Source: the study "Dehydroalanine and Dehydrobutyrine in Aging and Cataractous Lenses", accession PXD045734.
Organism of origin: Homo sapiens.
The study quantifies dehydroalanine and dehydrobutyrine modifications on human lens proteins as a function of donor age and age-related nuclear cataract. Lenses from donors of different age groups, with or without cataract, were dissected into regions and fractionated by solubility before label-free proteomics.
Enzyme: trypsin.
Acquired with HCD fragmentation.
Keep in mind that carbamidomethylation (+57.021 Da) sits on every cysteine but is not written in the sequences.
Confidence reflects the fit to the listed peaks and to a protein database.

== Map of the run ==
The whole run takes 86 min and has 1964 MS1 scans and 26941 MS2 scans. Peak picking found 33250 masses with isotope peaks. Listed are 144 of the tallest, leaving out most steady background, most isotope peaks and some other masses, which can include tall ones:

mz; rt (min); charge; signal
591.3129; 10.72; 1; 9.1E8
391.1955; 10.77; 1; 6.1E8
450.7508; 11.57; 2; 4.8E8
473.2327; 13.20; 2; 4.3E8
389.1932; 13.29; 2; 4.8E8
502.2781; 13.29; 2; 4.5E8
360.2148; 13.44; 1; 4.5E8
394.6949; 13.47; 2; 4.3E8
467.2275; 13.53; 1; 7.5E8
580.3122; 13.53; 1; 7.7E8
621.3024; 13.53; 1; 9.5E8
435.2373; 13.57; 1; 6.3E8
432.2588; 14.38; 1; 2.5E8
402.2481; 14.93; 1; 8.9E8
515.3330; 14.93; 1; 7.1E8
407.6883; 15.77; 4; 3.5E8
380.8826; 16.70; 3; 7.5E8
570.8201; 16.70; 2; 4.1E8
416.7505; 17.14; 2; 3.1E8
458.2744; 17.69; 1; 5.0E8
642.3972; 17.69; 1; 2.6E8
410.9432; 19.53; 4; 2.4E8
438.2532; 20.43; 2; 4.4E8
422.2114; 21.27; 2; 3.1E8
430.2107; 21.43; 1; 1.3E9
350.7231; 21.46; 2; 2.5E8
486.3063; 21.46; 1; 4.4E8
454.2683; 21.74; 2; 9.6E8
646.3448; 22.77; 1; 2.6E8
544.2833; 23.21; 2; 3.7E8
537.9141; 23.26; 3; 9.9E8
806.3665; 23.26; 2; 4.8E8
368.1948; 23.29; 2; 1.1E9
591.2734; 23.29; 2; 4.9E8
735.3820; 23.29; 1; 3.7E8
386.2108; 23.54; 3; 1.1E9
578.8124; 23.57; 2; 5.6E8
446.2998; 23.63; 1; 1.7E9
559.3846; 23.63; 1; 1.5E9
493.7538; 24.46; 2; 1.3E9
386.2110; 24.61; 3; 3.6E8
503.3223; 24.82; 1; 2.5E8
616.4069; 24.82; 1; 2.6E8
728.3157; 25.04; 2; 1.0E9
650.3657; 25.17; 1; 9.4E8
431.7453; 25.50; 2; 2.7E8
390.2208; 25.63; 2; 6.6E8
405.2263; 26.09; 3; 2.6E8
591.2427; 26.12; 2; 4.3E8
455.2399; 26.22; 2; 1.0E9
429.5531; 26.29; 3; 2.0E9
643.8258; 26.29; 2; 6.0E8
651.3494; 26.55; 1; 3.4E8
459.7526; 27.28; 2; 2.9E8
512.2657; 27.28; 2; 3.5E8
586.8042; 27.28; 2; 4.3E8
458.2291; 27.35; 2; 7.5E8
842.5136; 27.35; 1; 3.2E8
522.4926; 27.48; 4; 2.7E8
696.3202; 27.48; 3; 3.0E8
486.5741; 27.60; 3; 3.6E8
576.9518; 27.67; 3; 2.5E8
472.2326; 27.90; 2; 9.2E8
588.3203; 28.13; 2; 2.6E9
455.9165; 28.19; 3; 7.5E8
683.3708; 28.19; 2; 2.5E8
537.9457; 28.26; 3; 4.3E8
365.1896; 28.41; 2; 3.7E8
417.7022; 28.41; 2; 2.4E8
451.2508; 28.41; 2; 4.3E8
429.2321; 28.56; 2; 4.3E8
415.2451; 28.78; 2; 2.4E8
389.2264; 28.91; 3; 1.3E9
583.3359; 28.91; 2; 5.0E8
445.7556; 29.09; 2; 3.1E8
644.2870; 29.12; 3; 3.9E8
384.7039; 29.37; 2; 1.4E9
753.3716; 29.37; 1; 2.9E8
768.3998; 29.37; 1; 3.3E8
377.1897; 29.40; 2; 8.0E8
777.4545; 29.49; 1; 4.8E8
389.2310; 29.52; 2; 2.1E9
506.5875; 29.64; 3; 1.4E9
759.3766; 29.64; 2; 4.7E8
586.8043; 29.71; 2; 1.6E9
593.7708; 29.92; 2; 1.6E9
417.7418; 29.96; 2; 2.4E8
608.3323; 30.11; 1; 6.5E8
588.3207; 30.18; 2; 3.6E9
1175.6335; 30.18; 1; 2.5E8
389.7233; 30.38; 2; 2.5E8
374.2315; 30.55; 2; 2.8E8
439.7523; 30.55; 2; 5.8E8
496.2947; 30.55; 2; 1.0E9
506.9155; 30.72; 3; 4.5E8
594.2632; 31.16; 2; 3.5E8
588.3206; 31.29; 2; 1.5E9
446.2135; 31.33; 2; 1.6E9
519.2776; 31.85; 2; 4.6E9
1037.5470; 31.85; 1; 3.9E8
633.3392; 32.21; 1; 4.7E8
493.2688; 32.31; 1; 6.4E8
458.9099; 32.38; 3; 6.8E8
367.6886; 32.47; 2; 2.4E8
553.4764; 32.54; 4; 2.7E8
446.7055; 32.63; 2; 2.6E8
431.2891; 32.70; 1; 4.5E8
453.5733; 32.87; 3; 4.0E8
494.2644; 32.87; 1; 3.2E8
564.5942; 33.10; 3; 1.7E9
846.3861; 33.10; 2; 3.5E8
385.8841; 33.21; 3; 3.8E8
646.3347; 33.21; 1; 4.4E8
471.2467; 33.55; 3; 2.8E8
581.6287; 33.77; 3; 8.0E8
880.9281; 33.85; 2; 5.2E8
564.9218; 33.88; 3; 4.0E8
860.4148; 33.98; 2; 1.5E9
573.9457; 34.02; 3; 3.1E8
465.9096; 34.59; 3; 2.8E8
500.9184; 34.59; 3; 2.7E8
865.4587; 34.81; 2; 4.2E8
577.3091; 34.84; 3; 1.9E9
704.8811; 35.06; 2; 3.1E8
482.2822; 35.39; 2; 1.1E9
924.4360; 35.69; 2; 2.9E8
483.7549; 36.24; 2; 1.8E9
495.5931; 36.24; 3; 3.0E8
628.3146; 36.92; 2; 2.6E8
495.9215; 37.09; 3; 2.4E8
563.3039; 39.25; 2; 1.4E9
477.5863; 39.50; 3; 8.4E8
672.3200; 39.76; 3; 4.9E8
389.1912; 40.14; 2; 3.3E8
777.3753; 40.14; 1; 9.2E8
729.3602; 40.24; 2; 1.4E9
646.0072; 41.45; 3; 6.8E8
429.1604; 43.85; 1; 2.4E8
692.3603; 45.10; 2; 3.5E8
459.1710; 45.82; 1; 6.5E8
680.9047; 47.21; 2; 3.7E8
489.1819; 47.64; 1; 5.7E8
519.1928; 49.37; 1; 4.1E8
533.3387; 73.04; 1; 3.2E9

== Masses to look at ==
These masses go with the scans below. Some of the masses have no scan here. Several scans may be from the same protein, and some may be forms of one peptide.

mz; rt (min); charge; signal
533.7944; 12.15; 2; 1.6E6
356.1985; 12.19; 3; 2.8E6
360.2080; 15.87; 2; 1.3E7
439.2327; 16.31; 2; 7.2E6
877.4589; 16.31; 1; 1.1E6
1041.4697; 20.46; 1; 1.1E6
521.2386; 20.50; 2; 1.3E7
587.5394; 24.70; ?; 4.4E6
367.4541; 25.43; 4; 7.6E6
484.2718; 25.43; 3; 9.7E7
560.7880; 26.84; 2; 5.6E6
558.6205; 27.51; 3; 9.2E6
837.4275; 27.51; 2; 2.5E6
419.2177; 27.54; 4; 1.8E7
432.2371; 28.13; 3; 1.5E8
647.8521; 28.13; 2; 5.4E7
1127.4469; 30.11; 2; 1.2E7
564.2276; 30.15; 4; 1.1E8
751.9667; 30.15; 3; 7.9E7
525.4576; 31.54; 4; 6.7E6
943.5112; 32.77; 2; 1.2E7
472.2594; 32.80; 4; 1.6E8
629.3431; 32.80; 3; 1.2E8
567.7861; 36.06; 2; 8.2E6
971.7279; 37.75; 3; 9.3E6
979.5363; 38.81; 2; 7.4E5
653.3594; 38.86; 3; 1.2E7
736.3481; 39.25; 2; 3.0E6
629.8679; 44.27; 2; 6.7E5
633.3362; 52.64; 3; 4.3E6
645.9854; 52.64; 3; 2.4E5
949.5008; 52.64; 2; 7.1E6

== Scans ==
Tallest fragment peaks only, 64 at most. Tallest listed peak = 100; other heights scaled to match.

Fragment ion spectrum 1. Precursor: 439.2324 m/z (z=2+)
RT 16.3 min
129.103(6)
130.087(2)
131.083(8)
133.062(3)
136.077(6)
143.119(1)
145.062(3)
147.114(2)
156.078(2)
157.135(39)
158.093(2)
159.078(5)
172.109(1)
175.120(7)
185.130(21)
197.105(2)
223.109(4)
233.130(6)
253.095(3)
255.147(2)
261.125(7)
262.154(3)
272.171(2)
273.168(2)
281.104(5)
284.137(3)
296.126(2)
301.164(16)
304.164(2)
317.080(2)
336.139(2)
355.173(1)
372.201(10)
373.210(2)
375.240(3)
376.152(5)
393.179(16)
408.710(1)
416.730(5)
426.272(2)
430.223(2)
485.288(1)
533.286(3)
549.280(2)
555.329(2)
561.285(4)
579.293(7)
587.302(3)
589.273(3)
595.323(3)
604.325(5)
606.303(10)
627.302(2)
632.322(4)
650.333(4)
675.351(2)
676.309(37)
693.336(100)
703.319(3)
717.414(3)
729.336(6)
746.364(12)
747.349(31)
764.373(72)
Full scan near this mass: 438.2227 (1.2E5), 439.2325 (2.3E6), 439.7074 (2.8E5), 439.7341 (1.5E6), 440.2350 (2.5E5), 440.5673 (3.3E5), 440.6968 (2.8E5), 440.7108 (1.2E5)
Matched peaks: int(AS-CO) = 131.083, y1 = 133.062, immonium Y = 136.077, int(SG) = 145.062, a2 = 157.135, int(AS) = 159.078, b2 = 185.130, int(PY-CO) = 233.130, int(PY) = 261.125, y2 = 296.126, int(SGR) = 301.164, int(ASGR) = 372.201, b7++ = 373.210, y3-NH3 = 376.152, y3 = 393.179, precursor-H2O++ = 430.223, b5 = 485.288, y4 = 549.280, y5-NH3 = 589.273, y5 = 606.303, y6-NH3 = 676.309, y6 = 693.336, y7-H2O = 746.364, y7-NH3 = 747.349, y7 = 764.373
Best candidate: IASGRPYN
How sure: 99%
Source protein: Betaine--homocysteine S-methyltransferase 1 (BHMT, Q93088)

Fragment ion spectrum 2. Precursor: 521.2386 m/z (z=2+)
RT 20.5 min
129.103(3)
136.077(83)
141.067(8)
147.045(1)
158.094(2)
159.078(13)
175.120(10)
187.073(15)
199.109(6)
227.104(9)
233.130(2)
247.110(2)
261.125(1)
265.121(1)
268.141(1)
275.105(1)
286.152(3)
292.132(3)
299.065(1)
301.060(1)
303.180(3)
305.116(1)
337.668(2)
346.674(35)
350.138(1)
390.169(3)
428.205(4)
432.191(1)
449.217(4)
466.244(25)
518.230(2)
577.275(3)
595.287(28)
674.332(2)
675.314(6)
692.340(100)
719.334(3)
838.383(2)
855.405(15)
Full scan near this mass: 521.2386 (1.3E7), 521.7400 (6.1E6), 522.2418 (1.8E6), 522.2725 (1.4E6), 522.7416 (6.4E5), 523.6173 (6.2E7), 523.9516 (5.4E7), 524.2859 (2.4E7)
Matched peaks: immonium Y = 136.077, y1-NH3 = 158.094, a2 = 159.078, y1 = 175.120, b2 = 187.073, int(PE-CO) = 199.109, int(PE) = 227.104, int(YP-CO) = 233.130, int(YP) = 261.125, y2-NH3 = 286.152, int(YQ) = 292.132, y2 = 303.180, y5-H2O++ = 337.668, y5++ = 346.674, b3 = 350.138, int(EYP) = 390.169, y6++ = 428.205, y3-NH3 = 449.217, y3 = 466.244, int(PEYQ) = 518.230, y4-H2O = 577.275, y4 = 595.287, y5-H2O = 674.332, y5-NH3 = 675.314, y5 = 692.340, y6-NH3 = 838.383, y6 = 855.405
Best candidate: GEYPEYQR
How sure: 99%
Source protein: Gamma-crystallin S (CRYGS, P22914)

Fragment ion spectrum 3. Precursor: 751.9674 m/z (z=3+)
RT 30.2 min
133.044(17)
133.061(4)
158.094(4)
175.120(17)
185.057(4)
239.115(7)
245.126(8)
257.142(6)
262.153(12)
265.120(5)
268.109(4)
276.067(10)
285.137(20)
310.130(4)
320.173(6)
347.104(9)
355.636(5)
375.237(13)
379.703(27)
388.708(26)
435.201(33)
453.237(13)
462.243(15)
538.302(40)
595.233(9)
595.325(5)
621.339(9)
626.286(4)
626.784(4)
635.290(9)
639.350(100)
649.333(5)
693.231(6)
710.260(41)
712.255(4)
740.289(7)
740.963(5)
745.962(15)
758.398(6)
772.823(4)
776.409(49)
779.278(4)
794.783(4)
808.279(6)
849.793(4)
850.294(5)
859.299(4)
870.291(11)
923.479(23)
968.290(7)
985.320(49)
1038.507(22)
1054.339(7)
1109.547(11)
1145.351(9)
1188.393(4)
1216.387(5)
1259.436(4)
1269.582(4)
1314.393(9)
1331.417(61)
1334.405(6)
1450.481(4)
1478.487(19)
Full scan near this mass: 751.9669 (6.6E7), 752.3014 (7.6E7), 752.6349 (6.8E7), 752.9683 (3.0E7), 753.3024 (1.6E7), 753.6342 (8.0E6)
Matched peaks: immonium C(cam) = 133.044, y1-NH3 = 158.094, y1 = 175.120, int(HT) = 239.115, y2-NH3 = 245.126, int(FH-CO) = 257.142, y2 = 262.153, int(TY) = 265.120, int(DC) = 276.067, int(FH) = 285.137, b2 = 320.173, int(DCA) = 347.104, b5++ = 355.636, y3 = 375.237, y6-H2O++ = 379.703, y6++ = 388.708, b3 = 435.201, y7-H2O++ = 453.237, y7++ = 462.243, y4 = 538.302, b4 = 595.233, y5-H2O = 621.339, y10-H2O++ = 626.286, y10-NH3++ = 626.784, y10++ = 635.290, y5 = 639.350, b5-NH3 = 693.231, b5 = 710.260, precursor-H2O+++ = 745.962, y6-H2O = 758.398, y12++ = 772.823, y6 = 776.409, b12++ = 808.279, b13-H2O++ = 849.793, b13-NH3++ = 850.294, b6 = 870.291, y7 = 923.479, b7-NH3 = 968.290, b7 = 985.320, y8 = 1038.507, y9 = 1109.547, b8 = 1145.351, a9 = 1188.393, b9 = 1216.387, y10 = 1269.582, b10-NH3 = 1314.393, b10 = 1331.417, b11 = 1478.487
Best candidate: RYDCDCDCADFHTYLSR
How sure: 99%
Source protein: Gamma-crystallin S (CRYGS, P22914)

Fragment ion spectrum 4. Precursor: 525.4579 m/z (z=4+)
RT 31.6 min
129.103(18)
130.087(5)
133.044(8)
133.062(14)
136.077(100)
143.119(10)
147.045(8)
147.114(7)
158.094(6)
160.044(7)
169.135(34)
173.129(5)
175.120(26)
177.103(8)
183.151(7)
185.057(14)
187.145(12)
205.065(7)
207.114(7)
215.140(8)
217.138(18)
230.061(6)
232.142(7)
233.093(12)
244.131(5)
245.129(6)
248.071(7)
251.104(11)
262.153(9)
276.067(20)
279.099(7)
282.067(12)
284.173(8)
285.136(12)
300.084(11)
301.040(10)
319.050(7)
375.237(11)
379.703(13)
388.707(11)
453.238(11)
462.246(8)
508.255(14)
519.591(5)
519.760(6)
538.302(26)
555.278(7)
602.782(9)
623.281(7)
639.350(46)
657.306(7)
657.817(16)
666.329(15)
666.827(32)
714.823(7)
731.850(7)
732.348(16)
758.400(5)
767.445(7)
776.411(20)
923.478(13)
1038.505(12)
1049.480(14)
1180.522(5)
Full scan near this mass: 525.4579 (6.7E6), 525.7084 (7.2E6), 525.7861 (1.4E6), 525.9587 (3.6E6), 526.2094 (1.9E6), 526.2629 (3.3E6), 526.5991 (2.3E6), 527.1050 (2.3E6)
Matched peaks: immonium C(cam) = 133.044, immonium Y = 136.077, y1-NH3 = 158.094, y1 = 175.120, y2-NH3 = 245.129, int(DC-CO) = 248.071, a2 = 251.104, y2 = 262.153, int(DC) = 276.067, b2 = 279.099, int(FH) = 285.136, y3 = 375.237, y6-H2O++ = 379.703, y6++ = 388.707, y7-H2O++ = 453.238, y7++ = 462.246, y8++ = 519.760, y4 = 538.302, y9++ = 555.278, y5 = 639.350, y6-H2O = 758.400, y6 = 776.411, y7 = 923.478, y8 = 1038.505
Best candidate: YDCDCDCADFHTYLSR as its M+1 isotope
How sure: 90%
Source protein: Gamma-crystallin S (CRYGS, P22914)

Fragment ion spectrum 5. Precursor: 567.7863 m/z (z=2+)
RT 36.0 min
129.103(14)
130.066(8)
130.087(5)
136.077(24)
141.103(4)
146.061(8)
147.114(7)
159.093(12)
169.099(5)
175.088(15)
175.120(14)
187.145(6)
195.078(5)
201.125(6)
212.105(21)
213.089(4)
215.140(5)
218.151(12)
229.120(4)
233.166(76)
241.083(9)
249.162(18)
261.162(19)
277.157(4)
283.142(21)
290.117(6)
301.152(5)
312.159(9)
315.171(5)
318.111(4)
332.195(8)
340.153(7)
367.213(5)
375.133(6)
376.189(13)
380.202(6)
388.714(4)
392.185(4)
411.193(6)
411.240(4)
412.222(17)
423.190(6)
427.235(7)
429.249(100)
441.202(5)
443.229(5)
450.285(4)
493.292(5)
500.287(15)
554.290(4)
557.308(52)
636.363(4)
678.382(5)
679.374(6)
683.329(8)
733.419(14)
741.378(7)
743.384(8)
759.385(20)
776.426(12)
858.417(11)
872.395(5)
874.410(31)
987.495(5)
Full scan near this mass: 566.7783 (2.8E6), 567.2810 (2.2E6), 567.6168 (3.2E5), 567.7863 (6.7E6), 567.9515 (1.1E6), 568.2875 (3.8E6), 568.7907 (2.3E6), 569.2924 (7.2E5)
Matched peaks: y1-H2O = 129.103, y1-NH3 = 130.087, int(AP-CO) = 141.103, y1 = 147.114, immonium W = 159.093, int(AP) = 169.099, y2-NH3 = 201.125, int(PN) = 212.105, y2 = 218.151, int(LD) = 229.120, a2 = 233.166, b2 = 261.162, int(APN) = 283.142, int(DW(+15.99)-CO) = 290.117, y3-NH3 = 315.171, int(DW(+15.99)) = 318.111, y3 = 332.195, int(DW(+15.99)G) = 375.133, b3 = 376.189, y4-H2O = 411.240, y4-NH3 = 412.222, y4 = 429.249, y5 = 500.287, y6 = 557.308, y7 = 759.385, y8 = 874.410, y9 = 987.495
Best candidate: FLDW(+15.99)GAPNAK
How sure: 75%
Alternative assignments: something unlisted (confidence 25%)
Source protein: Gamma-crystallin B (CRYGB, P07316), if the peptide is right

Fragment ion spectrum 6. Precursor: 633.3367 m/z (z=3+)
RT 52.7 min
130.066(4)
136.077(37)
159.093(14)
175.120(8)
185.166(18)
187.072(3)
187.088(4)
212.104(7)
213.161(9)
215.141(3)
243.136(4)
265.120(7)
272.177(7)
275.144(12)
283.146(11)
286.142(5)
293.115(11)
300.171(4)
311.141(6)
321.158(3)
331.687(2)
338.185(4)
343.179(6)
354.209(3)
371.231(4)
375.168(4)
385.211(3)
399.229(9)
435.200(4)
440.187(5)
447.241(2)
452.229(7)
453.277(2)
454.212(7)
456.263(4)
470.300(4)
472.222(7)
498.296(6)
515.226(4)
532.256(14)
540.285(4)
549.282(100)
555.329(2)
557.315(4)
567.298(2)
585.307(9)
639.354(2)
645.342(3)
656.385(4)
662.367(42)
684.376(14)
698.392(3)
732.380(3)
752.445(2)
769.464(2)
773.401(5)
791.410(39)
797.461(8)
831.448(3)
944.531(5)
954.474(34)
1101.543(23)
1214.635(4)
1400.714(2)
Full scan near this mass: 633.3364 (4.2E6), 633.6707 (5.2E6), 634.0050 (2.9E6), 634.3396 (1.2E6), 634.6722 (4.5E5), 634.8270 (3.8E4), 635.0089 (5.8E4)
Matched peaks: immonium Y = 136.077, immonium W = 159.093, y1 = 175.120, a2 = 185.166, int(EG) = 187.072, int(PN) = 212.104, b2 = 213.161, int(LE-CO) = 215.141, int(LE) = 243.136, int(YE-CO) = 265.120, int(WI-CO) = 272.177, y4++ = 275.144, int(FY-CO) = 283.146, int(EGV) = 286.142, int(YE) = 293.115, int(WI) = 300.171, int(FY) = 311.141, y2-NH3 = 321.158, y5++ = 331.687, y2 = 338.185, int(GVW) = 343.179, a4 = 371.231, int(PNY) = 375.168, b4 = 399.229, y3-NH3 = 435.200, int(FYE) = 440.187, int(WIF) = 447.241, y3 = 452.229, int(GVWI) = 456.263, a5 = 470.300, int(EGVW) = 472.222, b5 = 498.296, y4-NH3 = 532.256, y4 = 549.282, y5-NH3 = 645.342, a6 = 656.385, y5 = 662.367, b6 = 684.376, a7 = 769.464, y6-H2O = 773.401, y6 = 791.410, b7 = 797.461, b8 = 944.531, y7 = 954.474, y8 = 1101.543, y9 = 1214.635, y10 = 1400.714
Best candidate: VLEGVWIFYELPNYR
How sure: 99%
Source protein: Gamma-crystallin S (CRYGS, P22914)

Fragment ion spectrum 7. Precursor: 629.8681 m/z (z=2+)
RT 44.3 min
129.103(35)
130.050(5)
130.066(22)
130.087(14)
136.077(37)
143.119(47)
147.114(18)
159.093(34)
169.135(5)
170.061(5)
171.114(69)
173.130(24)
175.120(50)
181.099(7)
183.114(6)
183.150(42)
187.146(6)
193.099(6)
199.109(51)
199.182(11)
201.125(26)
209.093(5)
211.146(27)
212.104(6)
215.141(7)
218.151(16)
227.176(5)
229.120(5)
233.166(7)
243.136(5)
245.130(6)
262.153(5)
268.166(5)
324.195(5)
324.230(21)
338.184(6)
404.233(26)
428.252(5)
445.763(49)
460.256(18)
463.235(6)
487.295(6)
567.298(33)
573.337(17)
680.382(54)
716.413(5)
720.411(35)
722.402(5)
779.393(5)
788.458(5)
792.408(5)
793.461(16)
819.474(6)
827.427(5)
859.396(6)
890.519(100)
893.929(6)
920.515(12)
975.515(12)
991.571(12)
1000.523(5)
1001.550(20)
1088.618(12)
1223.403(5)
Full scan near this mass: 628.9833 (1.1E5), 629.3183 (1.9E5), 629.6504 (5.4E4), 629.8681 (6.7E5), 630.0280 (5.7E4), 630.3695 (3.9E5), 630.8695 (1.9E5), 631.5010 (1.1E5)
Matched peaks: y1-H2O = 129.103, y1-NH3 = 130.087, immonium Y = 136.077, a2 = 143.119, y1 = 147.114, immonium W = 159.093, b2 = 171.114, int(PT-H2O) = 181.099, int(LP-CO) = 183.150, int(PT) = 199.109, int(II-CO) = 199.182, y2-NH3 = 201.125, int(LP) = 211.146, y2 = 218.151, int(II) = 227.176, b3 = 268.166, int(PII) = 324.230, y3 = 404.233, y7++ = 445.763, int(IYW) = 463.235, int(PIIY) = 487.295, y4 = 567.298, y5 = 680.382, y6 = 793.461, y7 = 890.519, y8 = 991.571, y9 = 1088.618
Best candidate: GLPTPIIYWAK
How sure: 99%
Source protein: Neuronal cell adhesion molecule (NRCAM, Q92823)

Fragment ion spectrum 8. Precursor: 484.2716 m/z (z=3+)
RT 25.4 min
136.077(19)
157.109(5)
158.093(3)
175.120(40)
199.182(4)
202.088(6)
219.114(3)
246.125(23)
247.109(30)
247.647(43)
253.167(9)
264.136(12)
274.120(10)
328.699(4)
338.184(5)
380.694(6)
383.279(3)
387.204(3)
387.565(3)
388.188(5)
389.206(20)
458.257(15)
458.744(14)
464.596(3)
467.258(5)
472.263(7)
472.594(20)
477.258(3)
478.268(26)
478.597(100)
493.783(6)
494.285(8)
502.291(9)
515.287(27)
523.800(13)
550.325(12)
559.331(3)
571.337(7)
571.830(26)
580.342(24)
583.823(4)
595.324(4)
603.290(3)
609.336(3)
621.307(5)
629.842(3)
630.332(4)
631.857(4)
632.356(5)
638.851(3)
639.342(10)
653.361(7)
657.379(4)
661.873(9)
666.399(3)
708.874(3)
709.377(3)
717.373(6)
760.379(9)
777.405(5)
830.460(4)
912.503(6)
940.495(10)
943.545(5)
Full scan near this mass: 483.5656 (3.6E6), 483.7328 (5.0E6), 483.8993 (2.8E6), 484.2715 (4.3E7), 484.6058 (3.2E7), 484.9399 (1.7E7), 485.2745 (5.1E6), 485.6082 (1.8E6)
Matched peaks: no assignments
Best candidate: none found

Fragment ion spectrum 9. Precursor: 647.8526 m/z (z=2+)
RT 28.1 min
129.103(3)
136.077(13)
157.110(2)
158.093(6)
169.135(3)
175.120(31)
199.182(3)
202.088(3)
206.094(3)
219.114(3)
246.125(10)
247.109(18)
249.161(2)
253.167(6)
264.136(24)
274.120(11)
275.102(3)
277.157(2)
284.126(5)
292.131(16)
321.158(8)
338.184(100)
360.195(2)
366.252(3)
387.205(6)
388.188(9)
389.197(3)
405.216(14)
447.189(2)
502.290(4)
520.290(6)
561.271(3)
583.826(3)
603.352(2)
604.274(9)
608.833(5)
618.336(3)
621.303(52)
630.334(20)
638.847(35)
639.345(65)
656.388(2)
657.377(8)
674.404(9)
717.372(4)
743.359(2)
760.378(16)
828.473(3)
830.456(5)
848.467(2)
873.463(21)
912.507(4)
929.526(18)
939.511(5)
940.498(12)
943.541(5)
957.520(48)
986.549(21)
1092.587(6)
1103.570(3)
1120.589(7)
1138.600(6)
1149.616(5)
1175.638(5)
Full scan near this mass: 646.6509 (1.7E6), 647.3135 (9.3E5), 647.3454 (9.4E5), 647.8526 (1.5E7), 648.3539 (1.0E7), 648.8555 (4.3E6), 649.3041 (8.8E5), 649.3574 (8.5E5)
Matched peaks: immonium Y = 136.077, y1-H2O = 157.110, y1-NH3 = 158.093, y1 = 175.120, int(YL-CO) = 249.161, a2 = 264.136, b2-H2O = 274.120, b2-NH3 = 275.102, int(YL) = 277.157, int(PGE) = 284.126, b2 = 292.131, y2-NH3 = 321.158, y2 = 338.184, b3-H2O = 387.205, b3-NH3 = 388.188, b3 = 405.216, int(PGEY) = 447.189, y8++ = 502.290, y9++ = 583.826, y5-NH3 = 604.274, y5 = 621.303, precursor-H2O++ = 638.847, precursor-NH3++ = 639.345, b5-H2O = 656.388, b5-NH3 = 657.377, b5 = 674.404, y6-NH3 = 760.378, b7 = 828.473, y7-NH3 = 873.463, a8 = 929.526, b8-H2O = 939.511, b8-NH3 = 940.498, b8 = 957.520, y8-NH3 = 986.549, a9 = 1092.587, b9 = 1120.589, y9-NH3 = 1149.616
Best candidate: QYLLRPGEYR
How sure: 99%
Source protein: Gamma-crystallin B (CRYGB, P07316)

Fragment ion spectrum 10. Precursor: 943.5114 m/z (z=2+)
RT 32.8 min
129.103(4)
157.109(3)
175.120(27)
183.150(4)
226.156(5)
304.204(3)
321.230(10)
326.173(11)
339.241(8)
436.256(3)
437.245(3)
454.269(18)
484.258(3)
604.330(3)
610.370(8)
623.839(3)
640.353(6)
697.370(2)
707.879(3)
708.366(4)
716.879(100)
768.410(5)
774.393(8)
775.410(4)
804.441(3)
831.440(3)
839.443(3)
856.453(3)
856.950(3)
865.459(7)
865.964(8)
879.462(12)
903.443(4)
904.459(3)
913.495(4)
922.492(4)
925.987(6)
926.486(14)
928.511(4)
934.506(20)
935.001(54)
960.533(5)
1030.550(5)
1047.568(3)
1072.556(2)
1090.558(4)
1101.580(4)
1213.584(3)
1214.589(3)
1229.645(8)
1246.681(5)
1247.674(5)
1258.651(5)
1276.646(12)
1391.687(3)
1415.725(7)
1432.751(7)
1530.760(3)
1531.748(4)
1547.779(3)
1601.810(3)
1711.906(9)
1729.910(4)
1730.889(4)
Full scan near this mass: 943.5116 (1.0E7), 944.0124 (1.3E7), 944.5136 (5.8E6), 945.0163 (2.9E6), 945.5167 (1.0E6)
Matched peaks: y1-H2O = 157.109, y1 = 175.120, b2 = 226.156, b3-H2O = 321.230, int(PID) = 326.173, b3 = 339.241, b4-H2O = 436.256, b4-NH3 = 437.245, b4 = 454.269, y12++ = 623.839, b5 = 640.353, b6 = 697.370, y13-H2O++ = 707.879, y13-NH3++ = 708.366, y13++ = 716.879, b7 = 768.410, y14++ = 774.393, b8 = 839.443, b16++ = 856.453, b16++ iso1 = 856.950, y16++ = 879.462, b9 = 926.486, precursor-H2O++ = 934.506, precursor-NH3++ = 935.001, y8 = 960.533, y9-NH3 = 1030.550, y9 = 1047.568, y10-NH3 = 1101.580, y12-NH3 = 1229.645, y12 = 1246.681, y13-NH3 = 1415.725, y13 = 1432.751, y14-NH3 = 1530.760, y14 = 1547.779, b16 = 1711.906
Best candidate: KPIDWGAASPAVQSFRR
How sure: 99%
Source protein: Gamma-crystallin S (CRYGS, P22914)

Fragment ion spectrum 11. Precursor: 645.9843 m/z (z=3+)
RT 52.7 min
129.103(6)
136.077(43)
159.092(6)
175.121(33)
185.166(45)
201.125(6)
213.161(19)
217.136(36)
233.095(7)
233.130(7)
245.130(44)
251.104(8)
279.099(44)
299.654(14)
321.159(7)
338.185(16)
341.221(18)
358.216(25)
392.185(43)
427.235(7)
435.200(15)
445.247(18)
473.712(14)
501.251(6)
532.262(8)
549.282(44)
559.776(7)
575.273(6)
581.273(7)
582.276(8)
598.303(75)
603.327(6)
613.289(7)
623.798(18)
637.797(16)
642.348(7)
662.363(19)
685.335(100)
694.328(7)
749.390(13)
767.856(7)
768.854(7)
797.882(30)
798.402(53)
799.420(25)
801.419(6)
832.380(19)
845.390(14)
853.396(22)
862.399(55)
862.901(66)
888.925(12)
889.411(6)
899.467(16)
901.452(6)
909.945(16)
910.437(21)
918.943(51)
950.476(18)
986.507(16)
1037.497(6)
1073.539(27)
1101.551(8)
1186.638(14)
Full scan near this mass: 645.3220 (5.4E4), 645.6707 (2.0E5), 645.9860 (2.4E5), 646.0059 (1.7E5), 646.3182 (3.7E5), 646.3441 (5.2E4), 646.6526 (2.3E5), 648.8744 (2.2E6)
Against scan 6, the neutral mass is about 37.94 Da heavier. Recurring here: scan 6's b2, y1, y2, y4 and y5.
Matched peaks: immonium Y = 136.077, immonium W = 159.092, y1 = 175.121, a2 = 185.166, b2 = 213.161, y2-NH3 = 321.159, y2 = 338.185, y3-NH3 = 435.200, y4 = 549.282, y5 = 662.363, y12++ = 797.882, y13-H2O++ = 853.396, y13++ = 862.399, y13++ iso1 = 862.901, y14-H2O++ = 909.945, y14-NH3++ = 910.437, y14++ = 918.943
Best candidate: VLEGVWIFYELPNYR and a calcium ion in place of two protons (+37.947 Da), position not fixed by the fragments
How sure: 90%
Source protein: Gamma-crystallin S (CRYGS, P22914)

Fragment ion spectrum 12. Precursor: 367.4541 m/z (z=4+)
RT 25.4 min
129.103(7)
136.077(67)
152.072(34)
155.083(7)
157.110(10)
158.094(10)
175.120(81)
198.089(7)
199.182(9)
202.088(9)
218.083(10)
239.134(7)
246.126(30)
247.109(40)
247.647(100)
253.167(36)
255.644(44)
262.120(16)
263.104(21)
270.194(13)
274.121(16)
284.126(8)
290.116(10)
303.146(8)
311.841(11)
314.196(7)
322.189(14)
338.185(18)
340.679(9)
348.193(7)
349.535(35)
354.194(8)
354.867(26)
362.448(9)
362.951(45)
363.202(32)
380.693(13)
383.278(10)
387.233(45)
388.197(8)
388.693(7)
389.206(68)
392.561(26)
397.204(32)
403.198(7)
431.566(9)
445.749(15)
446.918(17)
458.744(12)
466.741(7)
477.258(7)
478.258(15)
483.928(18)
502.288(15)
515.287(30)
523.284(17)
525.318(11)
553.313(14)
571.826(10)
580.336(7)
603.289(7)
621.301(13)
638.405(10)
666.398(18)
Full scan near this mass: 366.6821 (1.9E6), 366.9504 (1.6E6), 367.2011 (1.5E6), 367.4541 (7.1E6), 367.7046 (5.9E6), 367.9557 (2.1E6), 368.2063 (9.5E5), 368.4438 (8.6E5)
Matched peaks: no assignments
Best candidate: unknown

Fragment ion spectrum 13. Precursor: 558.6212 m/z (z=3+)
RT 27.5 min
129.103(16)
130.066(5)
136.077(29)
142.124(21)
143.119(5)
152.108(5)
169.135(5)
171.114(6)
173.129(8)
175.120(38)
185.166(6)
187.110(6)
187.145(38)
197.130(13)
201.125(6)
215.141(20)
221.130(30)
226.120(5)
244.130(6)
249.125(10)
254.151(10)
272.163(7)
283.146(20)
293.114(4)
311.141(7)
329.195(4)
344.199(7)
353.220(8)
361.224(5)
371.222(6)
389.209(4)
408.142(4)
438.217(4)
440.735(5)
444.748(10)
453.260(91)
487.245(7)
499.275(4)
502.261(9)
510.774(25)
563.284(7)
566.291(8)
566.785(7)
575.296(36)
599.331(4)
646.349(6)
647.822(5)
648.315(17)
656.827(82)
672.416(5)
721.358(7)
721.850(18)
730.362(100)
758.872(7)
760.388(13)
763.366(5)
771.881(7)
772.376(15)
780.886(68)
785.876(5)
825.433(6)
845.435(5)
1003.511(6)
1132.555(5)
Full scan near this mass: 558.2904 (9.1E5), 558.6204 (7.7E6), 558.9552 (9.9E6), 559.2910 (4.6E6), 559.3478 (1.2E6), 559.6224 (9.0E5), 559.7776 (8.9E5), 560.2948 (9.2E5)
Matched peaks: immonium Y = 136.077, y1 = 175.120, a2 = 187.145, b2-H2O = 197.130, b2 = 215.141, int(TF-CO) = 221.130, int(DK) = 244.130, int(TF) = 249.125, int(FY-CO) = 283.146, int(YE) = 293.114, int(FY) = 311.141, b3-H2O = 344.199, y6++ = 389.209, int(YED) = 408.142, y10+++ = 438.217, y7-NH3++ = 444.748, y7++ = 453.260, y11+++ = 487.245, y4-NH3 = 499.275, y8-NH3++ = 502.261, y8++ = 510.774, y9-H2O++ = 566.291, y9-NH3++ = 566.785, y9++ = 575.296, y5-NH3 = 646.349, y10-H2O++ = 647.822, y10-NH3++ = 648.315, y10++ = 656.827, y11-H2O++ = 721.358, y11-NH3++ = 721.850, y11++ = 730.362, y6-NH3 = 760.388, y12-H2O++ = 771.881, y12-NH3++ = 772.376, y12++ = 780.886, y8-NH3 = 1003.511, y9-NH3 = 1132.555
Best candidate: ITFYEDKNFQGRR
How sure: 99%
Source protein: Gamma-crystallin S (CRYGS, P22914)

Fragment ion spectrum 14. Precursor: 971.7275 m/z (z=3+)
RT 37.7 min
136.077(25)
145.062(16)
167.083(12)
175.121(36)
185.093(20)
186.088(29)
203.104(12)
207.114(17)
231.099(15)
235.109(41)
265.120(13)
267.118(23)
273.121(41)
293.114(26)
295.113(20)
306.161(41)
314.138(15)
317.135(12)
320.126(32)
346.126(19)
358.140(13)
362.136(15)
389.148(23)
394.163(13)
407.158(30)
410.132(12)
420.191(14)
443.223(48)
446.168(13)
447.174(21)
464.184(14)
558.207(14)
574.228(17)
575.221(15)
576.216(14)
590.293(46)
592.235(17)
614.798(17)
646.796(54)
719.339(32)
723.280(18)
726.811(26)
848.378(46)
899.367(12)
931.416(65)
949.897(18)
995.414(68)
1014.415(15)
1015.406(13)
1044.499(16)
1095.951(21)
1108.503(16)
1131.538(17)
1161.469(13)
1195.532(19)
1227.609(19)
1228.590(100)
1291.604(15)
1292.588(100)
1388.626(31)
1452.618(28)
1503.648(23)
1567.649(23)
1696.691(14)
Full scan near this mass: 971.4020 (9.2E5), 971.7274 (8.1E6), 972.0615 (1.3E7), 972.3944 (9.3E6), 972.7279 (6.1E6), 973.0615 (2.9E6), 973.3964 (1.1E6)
Matched peaks: immonium Y = 136.077, a2 = 145.062, int(PS-H2O) = 167.083, y1 = 175.121, int(PS) = 185.093, int(GQ) = 186.088, int(TT) = 203.104, int(FS-CO) = 207.114, int(ET) = 231.099, int(FS) = 235.109, int(YE-CO) = 265.120, int(MY-CO) = 267.118, int(SGQ) = 273.121, int(YE) = 293.114, int(MY) = 295.113, y2 = 306.161, b3 = 320.126, int(TED) = 346.126, b4-H2O = 389.148, int(YET) = 394.163, b4 = 407.158, int(FSGQ) = 420.191, y3 = 443.223, b5-H2O = 446.168, int(TTED) = 447.174, b5 = 464.184, b6-H2O = 574.228, b6-NH3 = 575.221, y4 = 590.293, b6 = 592.235, y10-CH4SO++ = 614.798, y10++ = 646.796, y5 = 719.339, b7 = 723.280, y11++ = 726.811, y6 = 848.378, y14++ = 899.367, y7-CH4SO = 931.416, y15++ = 949.897, y7 = 995.414, y16++ = 1014.415, y8-CH4SO = 1044.499, y17++ = 1095.951, y8 = 1108.503, y9-CH4SO = 1131.538, y18++ = 1161.469, y9 = 1195.532, y10-CH4SO = 1228.590, y10 = 1292.588, y11-CH4SO = 1388.626, y11 = 1452.618, y12-CH4SO = 1503.648, y12 = 1567.649, y13 = 1696.691
Best candidate: GDFSGQMYETTEDCPSIM(+15.99)EQ(+0.98)FHMR
How sure: 99%
Source protein: Gamma-crystallin S (CRYGS, P22914)

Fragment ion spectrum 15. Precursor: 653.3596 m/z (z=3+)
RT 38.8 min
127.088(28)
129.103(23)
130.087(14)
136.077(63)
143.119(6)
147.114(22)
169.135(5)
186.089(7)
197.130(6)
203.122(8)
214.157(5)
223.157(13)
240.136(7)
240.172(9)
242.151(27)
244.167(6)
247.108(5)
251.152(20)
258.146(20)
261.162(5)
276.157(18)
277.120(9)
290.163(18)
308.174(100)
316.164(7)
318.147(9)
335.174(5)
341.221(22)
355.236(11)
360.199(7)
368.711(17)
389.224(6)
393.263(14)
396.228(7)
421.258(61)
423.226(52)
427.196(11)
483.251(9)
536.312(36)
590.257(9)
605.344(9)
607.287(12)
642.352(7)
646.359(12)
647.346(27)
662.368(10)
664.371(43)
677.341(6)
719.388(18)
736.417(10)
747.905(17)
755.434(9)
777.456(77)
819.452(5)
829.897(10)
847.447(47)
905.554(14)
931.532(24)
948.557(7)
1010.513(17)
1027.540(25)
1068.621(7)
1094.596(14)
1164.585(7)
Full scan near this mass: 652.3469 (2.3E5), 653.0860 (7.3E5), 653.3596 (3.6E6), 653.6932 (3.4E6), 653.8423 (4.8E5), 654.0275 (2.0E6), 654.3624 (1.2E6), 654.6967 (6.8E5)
Matched peaks: y1-H2O = 129.103, y1-NH3 = 130.087, immonium Y = 136.077, a2 = 143.119, y1 = 147.114, int(GQ) = 186.089, int(IQ-CO) = 214.157, int(HL-CO) = 223.157, int(IQ) = 242.151, int(HL) = 251.152, y2-H2O = 258.146, int(IF) = 261.162, y2 = 276.157, int(FE) = 277.120, b3-H2O = 290.163, b3 = 308.174, int(YK(+43.01)) = 335.174, int(IQI) = 355.236, b8++ = 360.199, int(QIF) = 389.224, a4 = 393.263, b4 = 421.258, y3 = 423.226, int(PSGGQ) = 427.196, y4 = 536.312, int(PSGGQY) = 590.257, b6 = 605.344, y5-H2O = 646.359, b7 = 662.368, y5 = 664.371, b8 = 719.388, y6 = 777.456, a9 = 819.452, b9 = 847.447, y7-NH3 = 931.532, y7 = 948.557, b10 = 1010.513, y8-NH3 = 1094.596, b11-NH3 = 1164.585
Best candidate: AVHLPSGGQYK(+43.01)IQIFEK
How sure: 90%
Source protein: Gamma-crystallin S (CRYGS, P22914)

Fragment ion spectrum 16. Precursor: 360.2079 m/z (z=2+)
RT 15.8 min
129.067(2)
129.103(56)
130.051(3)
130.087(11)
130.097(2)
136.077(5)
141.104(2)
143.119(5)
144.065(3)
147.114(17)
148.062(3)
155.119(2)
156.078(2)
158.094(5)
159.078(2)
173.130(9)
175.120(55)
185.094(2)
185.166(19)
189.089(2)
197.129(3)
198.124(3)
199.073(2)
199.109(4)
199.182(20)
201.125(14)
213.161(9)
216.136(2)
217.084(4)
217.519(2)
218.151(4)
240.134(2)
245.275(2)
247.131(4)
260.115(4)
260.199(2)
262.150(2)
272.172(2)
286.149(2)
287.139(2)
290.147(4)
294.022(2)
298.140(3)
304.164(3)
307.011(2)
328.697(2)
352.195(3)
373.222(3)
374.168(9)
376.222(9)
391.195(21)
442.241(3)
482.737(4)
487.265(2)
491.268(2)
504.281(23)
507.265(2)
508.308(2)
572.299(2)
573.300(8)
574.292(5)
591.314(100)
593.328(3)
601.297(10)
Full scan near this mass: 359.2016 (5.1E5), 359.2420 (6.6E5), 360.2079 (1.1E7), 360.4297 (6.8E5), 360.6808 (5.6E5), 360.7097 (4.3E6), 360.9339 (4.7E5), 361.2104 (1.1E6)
Matched peaks: y1-H2O = 129.103, y1-NH3 = 130.087, y1 = 147.114, b2-H2O = 198.124, b2-NH3 = 199.109, y2-NH3 = 201.125, b2 = 216.136, y2 = 218.151, int(SQA) = 287.139, int(SQAS) = 374.168, y4 = 376.222, y5 = 504.281, b6 = 573.300, y6-NH3 = 574.292, y6 = 591.314
Best candidate: KSQASAK
How sure: 98%
Source protein: Cell surface hyaluronidase CEMIP2 (CEMIP2, Q9UHN6)

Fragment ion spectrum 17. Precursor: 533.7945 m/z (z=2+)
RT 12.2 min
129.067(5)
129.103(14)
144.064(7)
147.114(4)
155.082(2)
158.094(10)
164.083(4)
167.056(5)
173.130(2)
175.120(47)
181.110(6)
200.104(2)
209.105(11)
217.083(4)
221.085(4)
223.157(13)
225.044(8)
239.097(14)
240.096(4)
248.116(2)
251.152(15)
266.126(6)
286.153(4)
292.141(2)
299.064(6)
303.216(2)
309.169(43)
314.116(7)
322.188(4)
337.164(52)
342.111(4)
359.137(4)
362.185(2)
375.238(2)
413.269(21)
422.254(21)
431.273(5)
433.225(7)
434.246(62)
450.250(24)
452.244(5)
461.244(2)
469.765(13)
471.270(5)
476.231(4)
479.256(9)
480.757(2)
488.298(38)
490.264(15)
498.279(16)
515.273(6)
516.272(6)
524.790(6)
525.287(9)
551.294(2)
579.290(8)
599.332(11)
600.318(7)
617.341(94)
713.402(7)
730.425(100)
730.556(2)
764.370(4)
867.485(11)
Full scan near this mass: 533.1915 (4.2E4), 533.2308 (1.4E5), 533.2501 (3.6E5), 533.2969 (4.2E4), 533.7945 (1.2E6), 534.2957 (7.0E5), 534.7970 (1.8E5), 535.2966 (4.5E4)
Matched peaks: b2 = 129.067, y1-NH3 = 158.094, y1 = 175.120, int(AH-CO) = 181.110, b3 = 200.104, int(AH) = 209.105, int(HL-CO) = 223.157, int(HL) = 251.152, int(GAH) = 266.126, y2 = 303.216, a4 = 309.169, int(AHL) = 322.188, b4 = 337.164, a5 = 422.254, y4 = 431.273, y8++ = 434.246, b5 = 450.250, y9++ = 469.765, y5-NH3 = 471.270, y5 = 488.298, y10++ = 498.279, precursor-H2O++ = 524.790, a6 = 551.294, b6 = 579.290, y6-NH3 = 600.318, y6 = 617.341, y7-NH3 = 713.402, y7 = 730.425, b9 = 764.370, y8 = 867.485
Best candidate: AGAHLQ(+0.98)GGAKR
How sure: 99%
Source protein: Glyceraldehyde-3-phosphate dehydrogenase (GAPDH, P04406)

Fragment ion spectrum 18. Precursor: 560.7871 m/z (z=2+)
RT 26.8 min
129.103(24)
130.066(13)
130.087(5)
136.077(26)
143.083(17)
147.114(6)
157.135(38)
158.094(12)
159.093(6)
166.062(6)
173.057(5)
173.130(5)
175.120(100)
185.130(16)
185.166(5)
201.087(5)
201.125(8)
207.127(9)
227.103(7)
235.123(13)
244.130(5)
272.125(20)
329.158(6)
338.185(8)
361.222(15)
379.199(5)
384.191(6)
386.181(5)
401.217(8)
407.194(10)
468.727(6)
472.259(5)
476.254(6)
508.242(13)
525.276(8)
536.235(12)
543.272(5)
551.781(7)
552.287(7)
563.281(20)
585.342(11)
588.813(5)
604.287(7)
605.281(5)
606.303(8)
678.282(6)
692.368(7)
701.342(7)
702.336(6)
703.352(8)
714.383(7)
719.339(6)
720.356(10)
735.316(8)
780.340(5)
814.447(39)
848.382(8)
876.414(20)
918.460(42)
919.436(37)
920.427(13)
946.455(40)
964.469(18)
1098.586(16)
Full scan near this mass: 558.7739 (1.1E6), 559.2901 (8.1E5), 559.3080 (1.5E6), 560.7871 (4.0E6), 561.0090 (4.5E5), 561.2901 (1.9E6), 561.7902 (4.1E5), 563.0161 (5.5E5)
Matched peaks: a2 = 157.135, y1-NH3 = 158.094, y1 = 175.120, b2 = 185.130, a4 = 379.199, y3-NH3 = 384.191, y3 = 401.217, b4 = 407.194, y8++ = 468.727, y4 = 472.259, a5 = 508.242, b5 = 536.235, precursor-H2O++ = 551.781, precursor-H2O++ iso1 = 552.287, y5 = 585.342, a7 = 692.368, y6 = 714.383, b7 = 720.356, y7-NH3 = 848.382, a9 = 918.460, b9 = 946.455
Best candidate: AIAEELAPER and a sodium ion in place of a proton (+21.982 Da), position not fixed by the fragments
How sure: 90%
Source protein: Betaine--homocysteine S-methyltransferase 1 (BHMT, Q93088) (or a close relative)

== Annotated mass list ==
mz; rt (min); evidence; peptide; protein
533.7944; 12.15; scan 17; AGAHLQ(+0.98)GGAKR; GAPDH
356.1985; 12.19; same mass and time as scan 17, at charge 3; AGAHLQ(+0.98)GGAKR; GAPDH
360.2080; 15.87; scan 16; KSQASAK; CEMIP2
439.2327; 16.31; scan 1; IASGRPYN; BHMT
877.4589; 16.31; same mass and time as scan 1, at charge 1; IASGRPYN; BHMT
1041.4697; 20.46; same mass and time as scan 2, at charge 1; GEYPEYQR; CRYGS
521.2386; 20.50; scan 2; GEYPEYQR; CRYGS
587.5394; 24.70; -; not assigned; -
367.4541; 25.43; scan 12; not assigned; -
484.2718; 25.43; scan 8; not assigned; -
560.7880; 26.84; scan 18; AIAEELAPER plus a sodium ion in place of a proton (+21.982 Da), site not determined; BHMT (or a close relative)
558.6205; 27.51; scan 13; ITFYEDKNFQGRR; CRYGS
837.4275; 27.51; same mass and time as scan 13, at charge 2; ITFYEDKNFQGRR; CRYGS
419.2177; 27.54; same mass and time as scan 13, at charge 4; ITFYEDKNFQGRR; CRYGS
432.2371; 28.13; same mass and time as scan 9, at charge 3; QYLLRPGEYR; CRYGB
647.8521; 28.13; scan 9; QYLLRPGEYR; CRYGB
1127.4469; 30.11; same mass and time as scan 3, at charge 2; RYDCDCDCADFHTYLSR; CRYGS
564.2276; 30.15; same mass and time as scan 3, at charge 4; RYDCDCDCADFHTYLSR; CRYGS
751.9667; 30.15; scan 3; RYDCDCDCADFHTYLSR; CRYGS
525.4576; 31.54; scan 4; YDCDCDCADFHTYLSR as its M+1 isotope; CRYGS
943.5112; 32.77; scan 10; KPIDWGAASPAVQSFRR; CRYGS
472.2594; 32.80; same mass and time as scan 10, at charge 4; KPIDWGAASPAVQSFRR; CRYGS
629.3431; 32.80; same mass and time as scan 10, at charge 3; KPIDWGAASPAVQSFRR; CRYGS
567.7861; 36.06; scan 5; FLDW(+15.99)GAPNAK (uncertain); CRYGB, if the peptide is right
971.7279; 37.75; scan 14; GDFSGQMYETTEDCPSIM(+15.99)EQ(+0.98)FHMR; CRYGS
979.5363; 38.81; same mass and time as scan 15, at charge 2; AVHLPSGGQYK(+43.01)IQIFEK; CRYGS
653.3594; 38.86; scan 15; AVHLPSGGQYK(+43.01)IQIFEK; CRYGS
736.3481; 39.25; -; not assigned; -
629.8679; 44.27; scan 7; GLPTPIIYWAK; NRCAM
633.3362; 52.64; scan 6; VLEGVWIFYELPNYR; CRYGS
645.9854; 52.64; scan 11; VLEGVWIFYELPNYR with a calcium ion in place of two protons (+37.947 Da); the site is not settled; CRYGS
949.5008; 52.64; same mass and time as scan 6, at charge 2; VLEGVWIFYELPNYR; CRYGS

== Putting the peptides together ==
- Scans 1 and 18: 2 peptides of Betaine--homocysteine S-methyltransferase 1 (BHMT, Q93088). These scans cover residues 309-318 and 357-364 of its 406 residues. 1 of the peptides could also come from a close relative.
- Scans 2, 3, 4, 6, 10, 11, 13, 14 and 15: 8 peptides of Gamma-crystallin S (CRYGS, P22914). These scans cover residues 8-36, 65-72, 85-125, 132-146 and 159-175 of its 178 residues.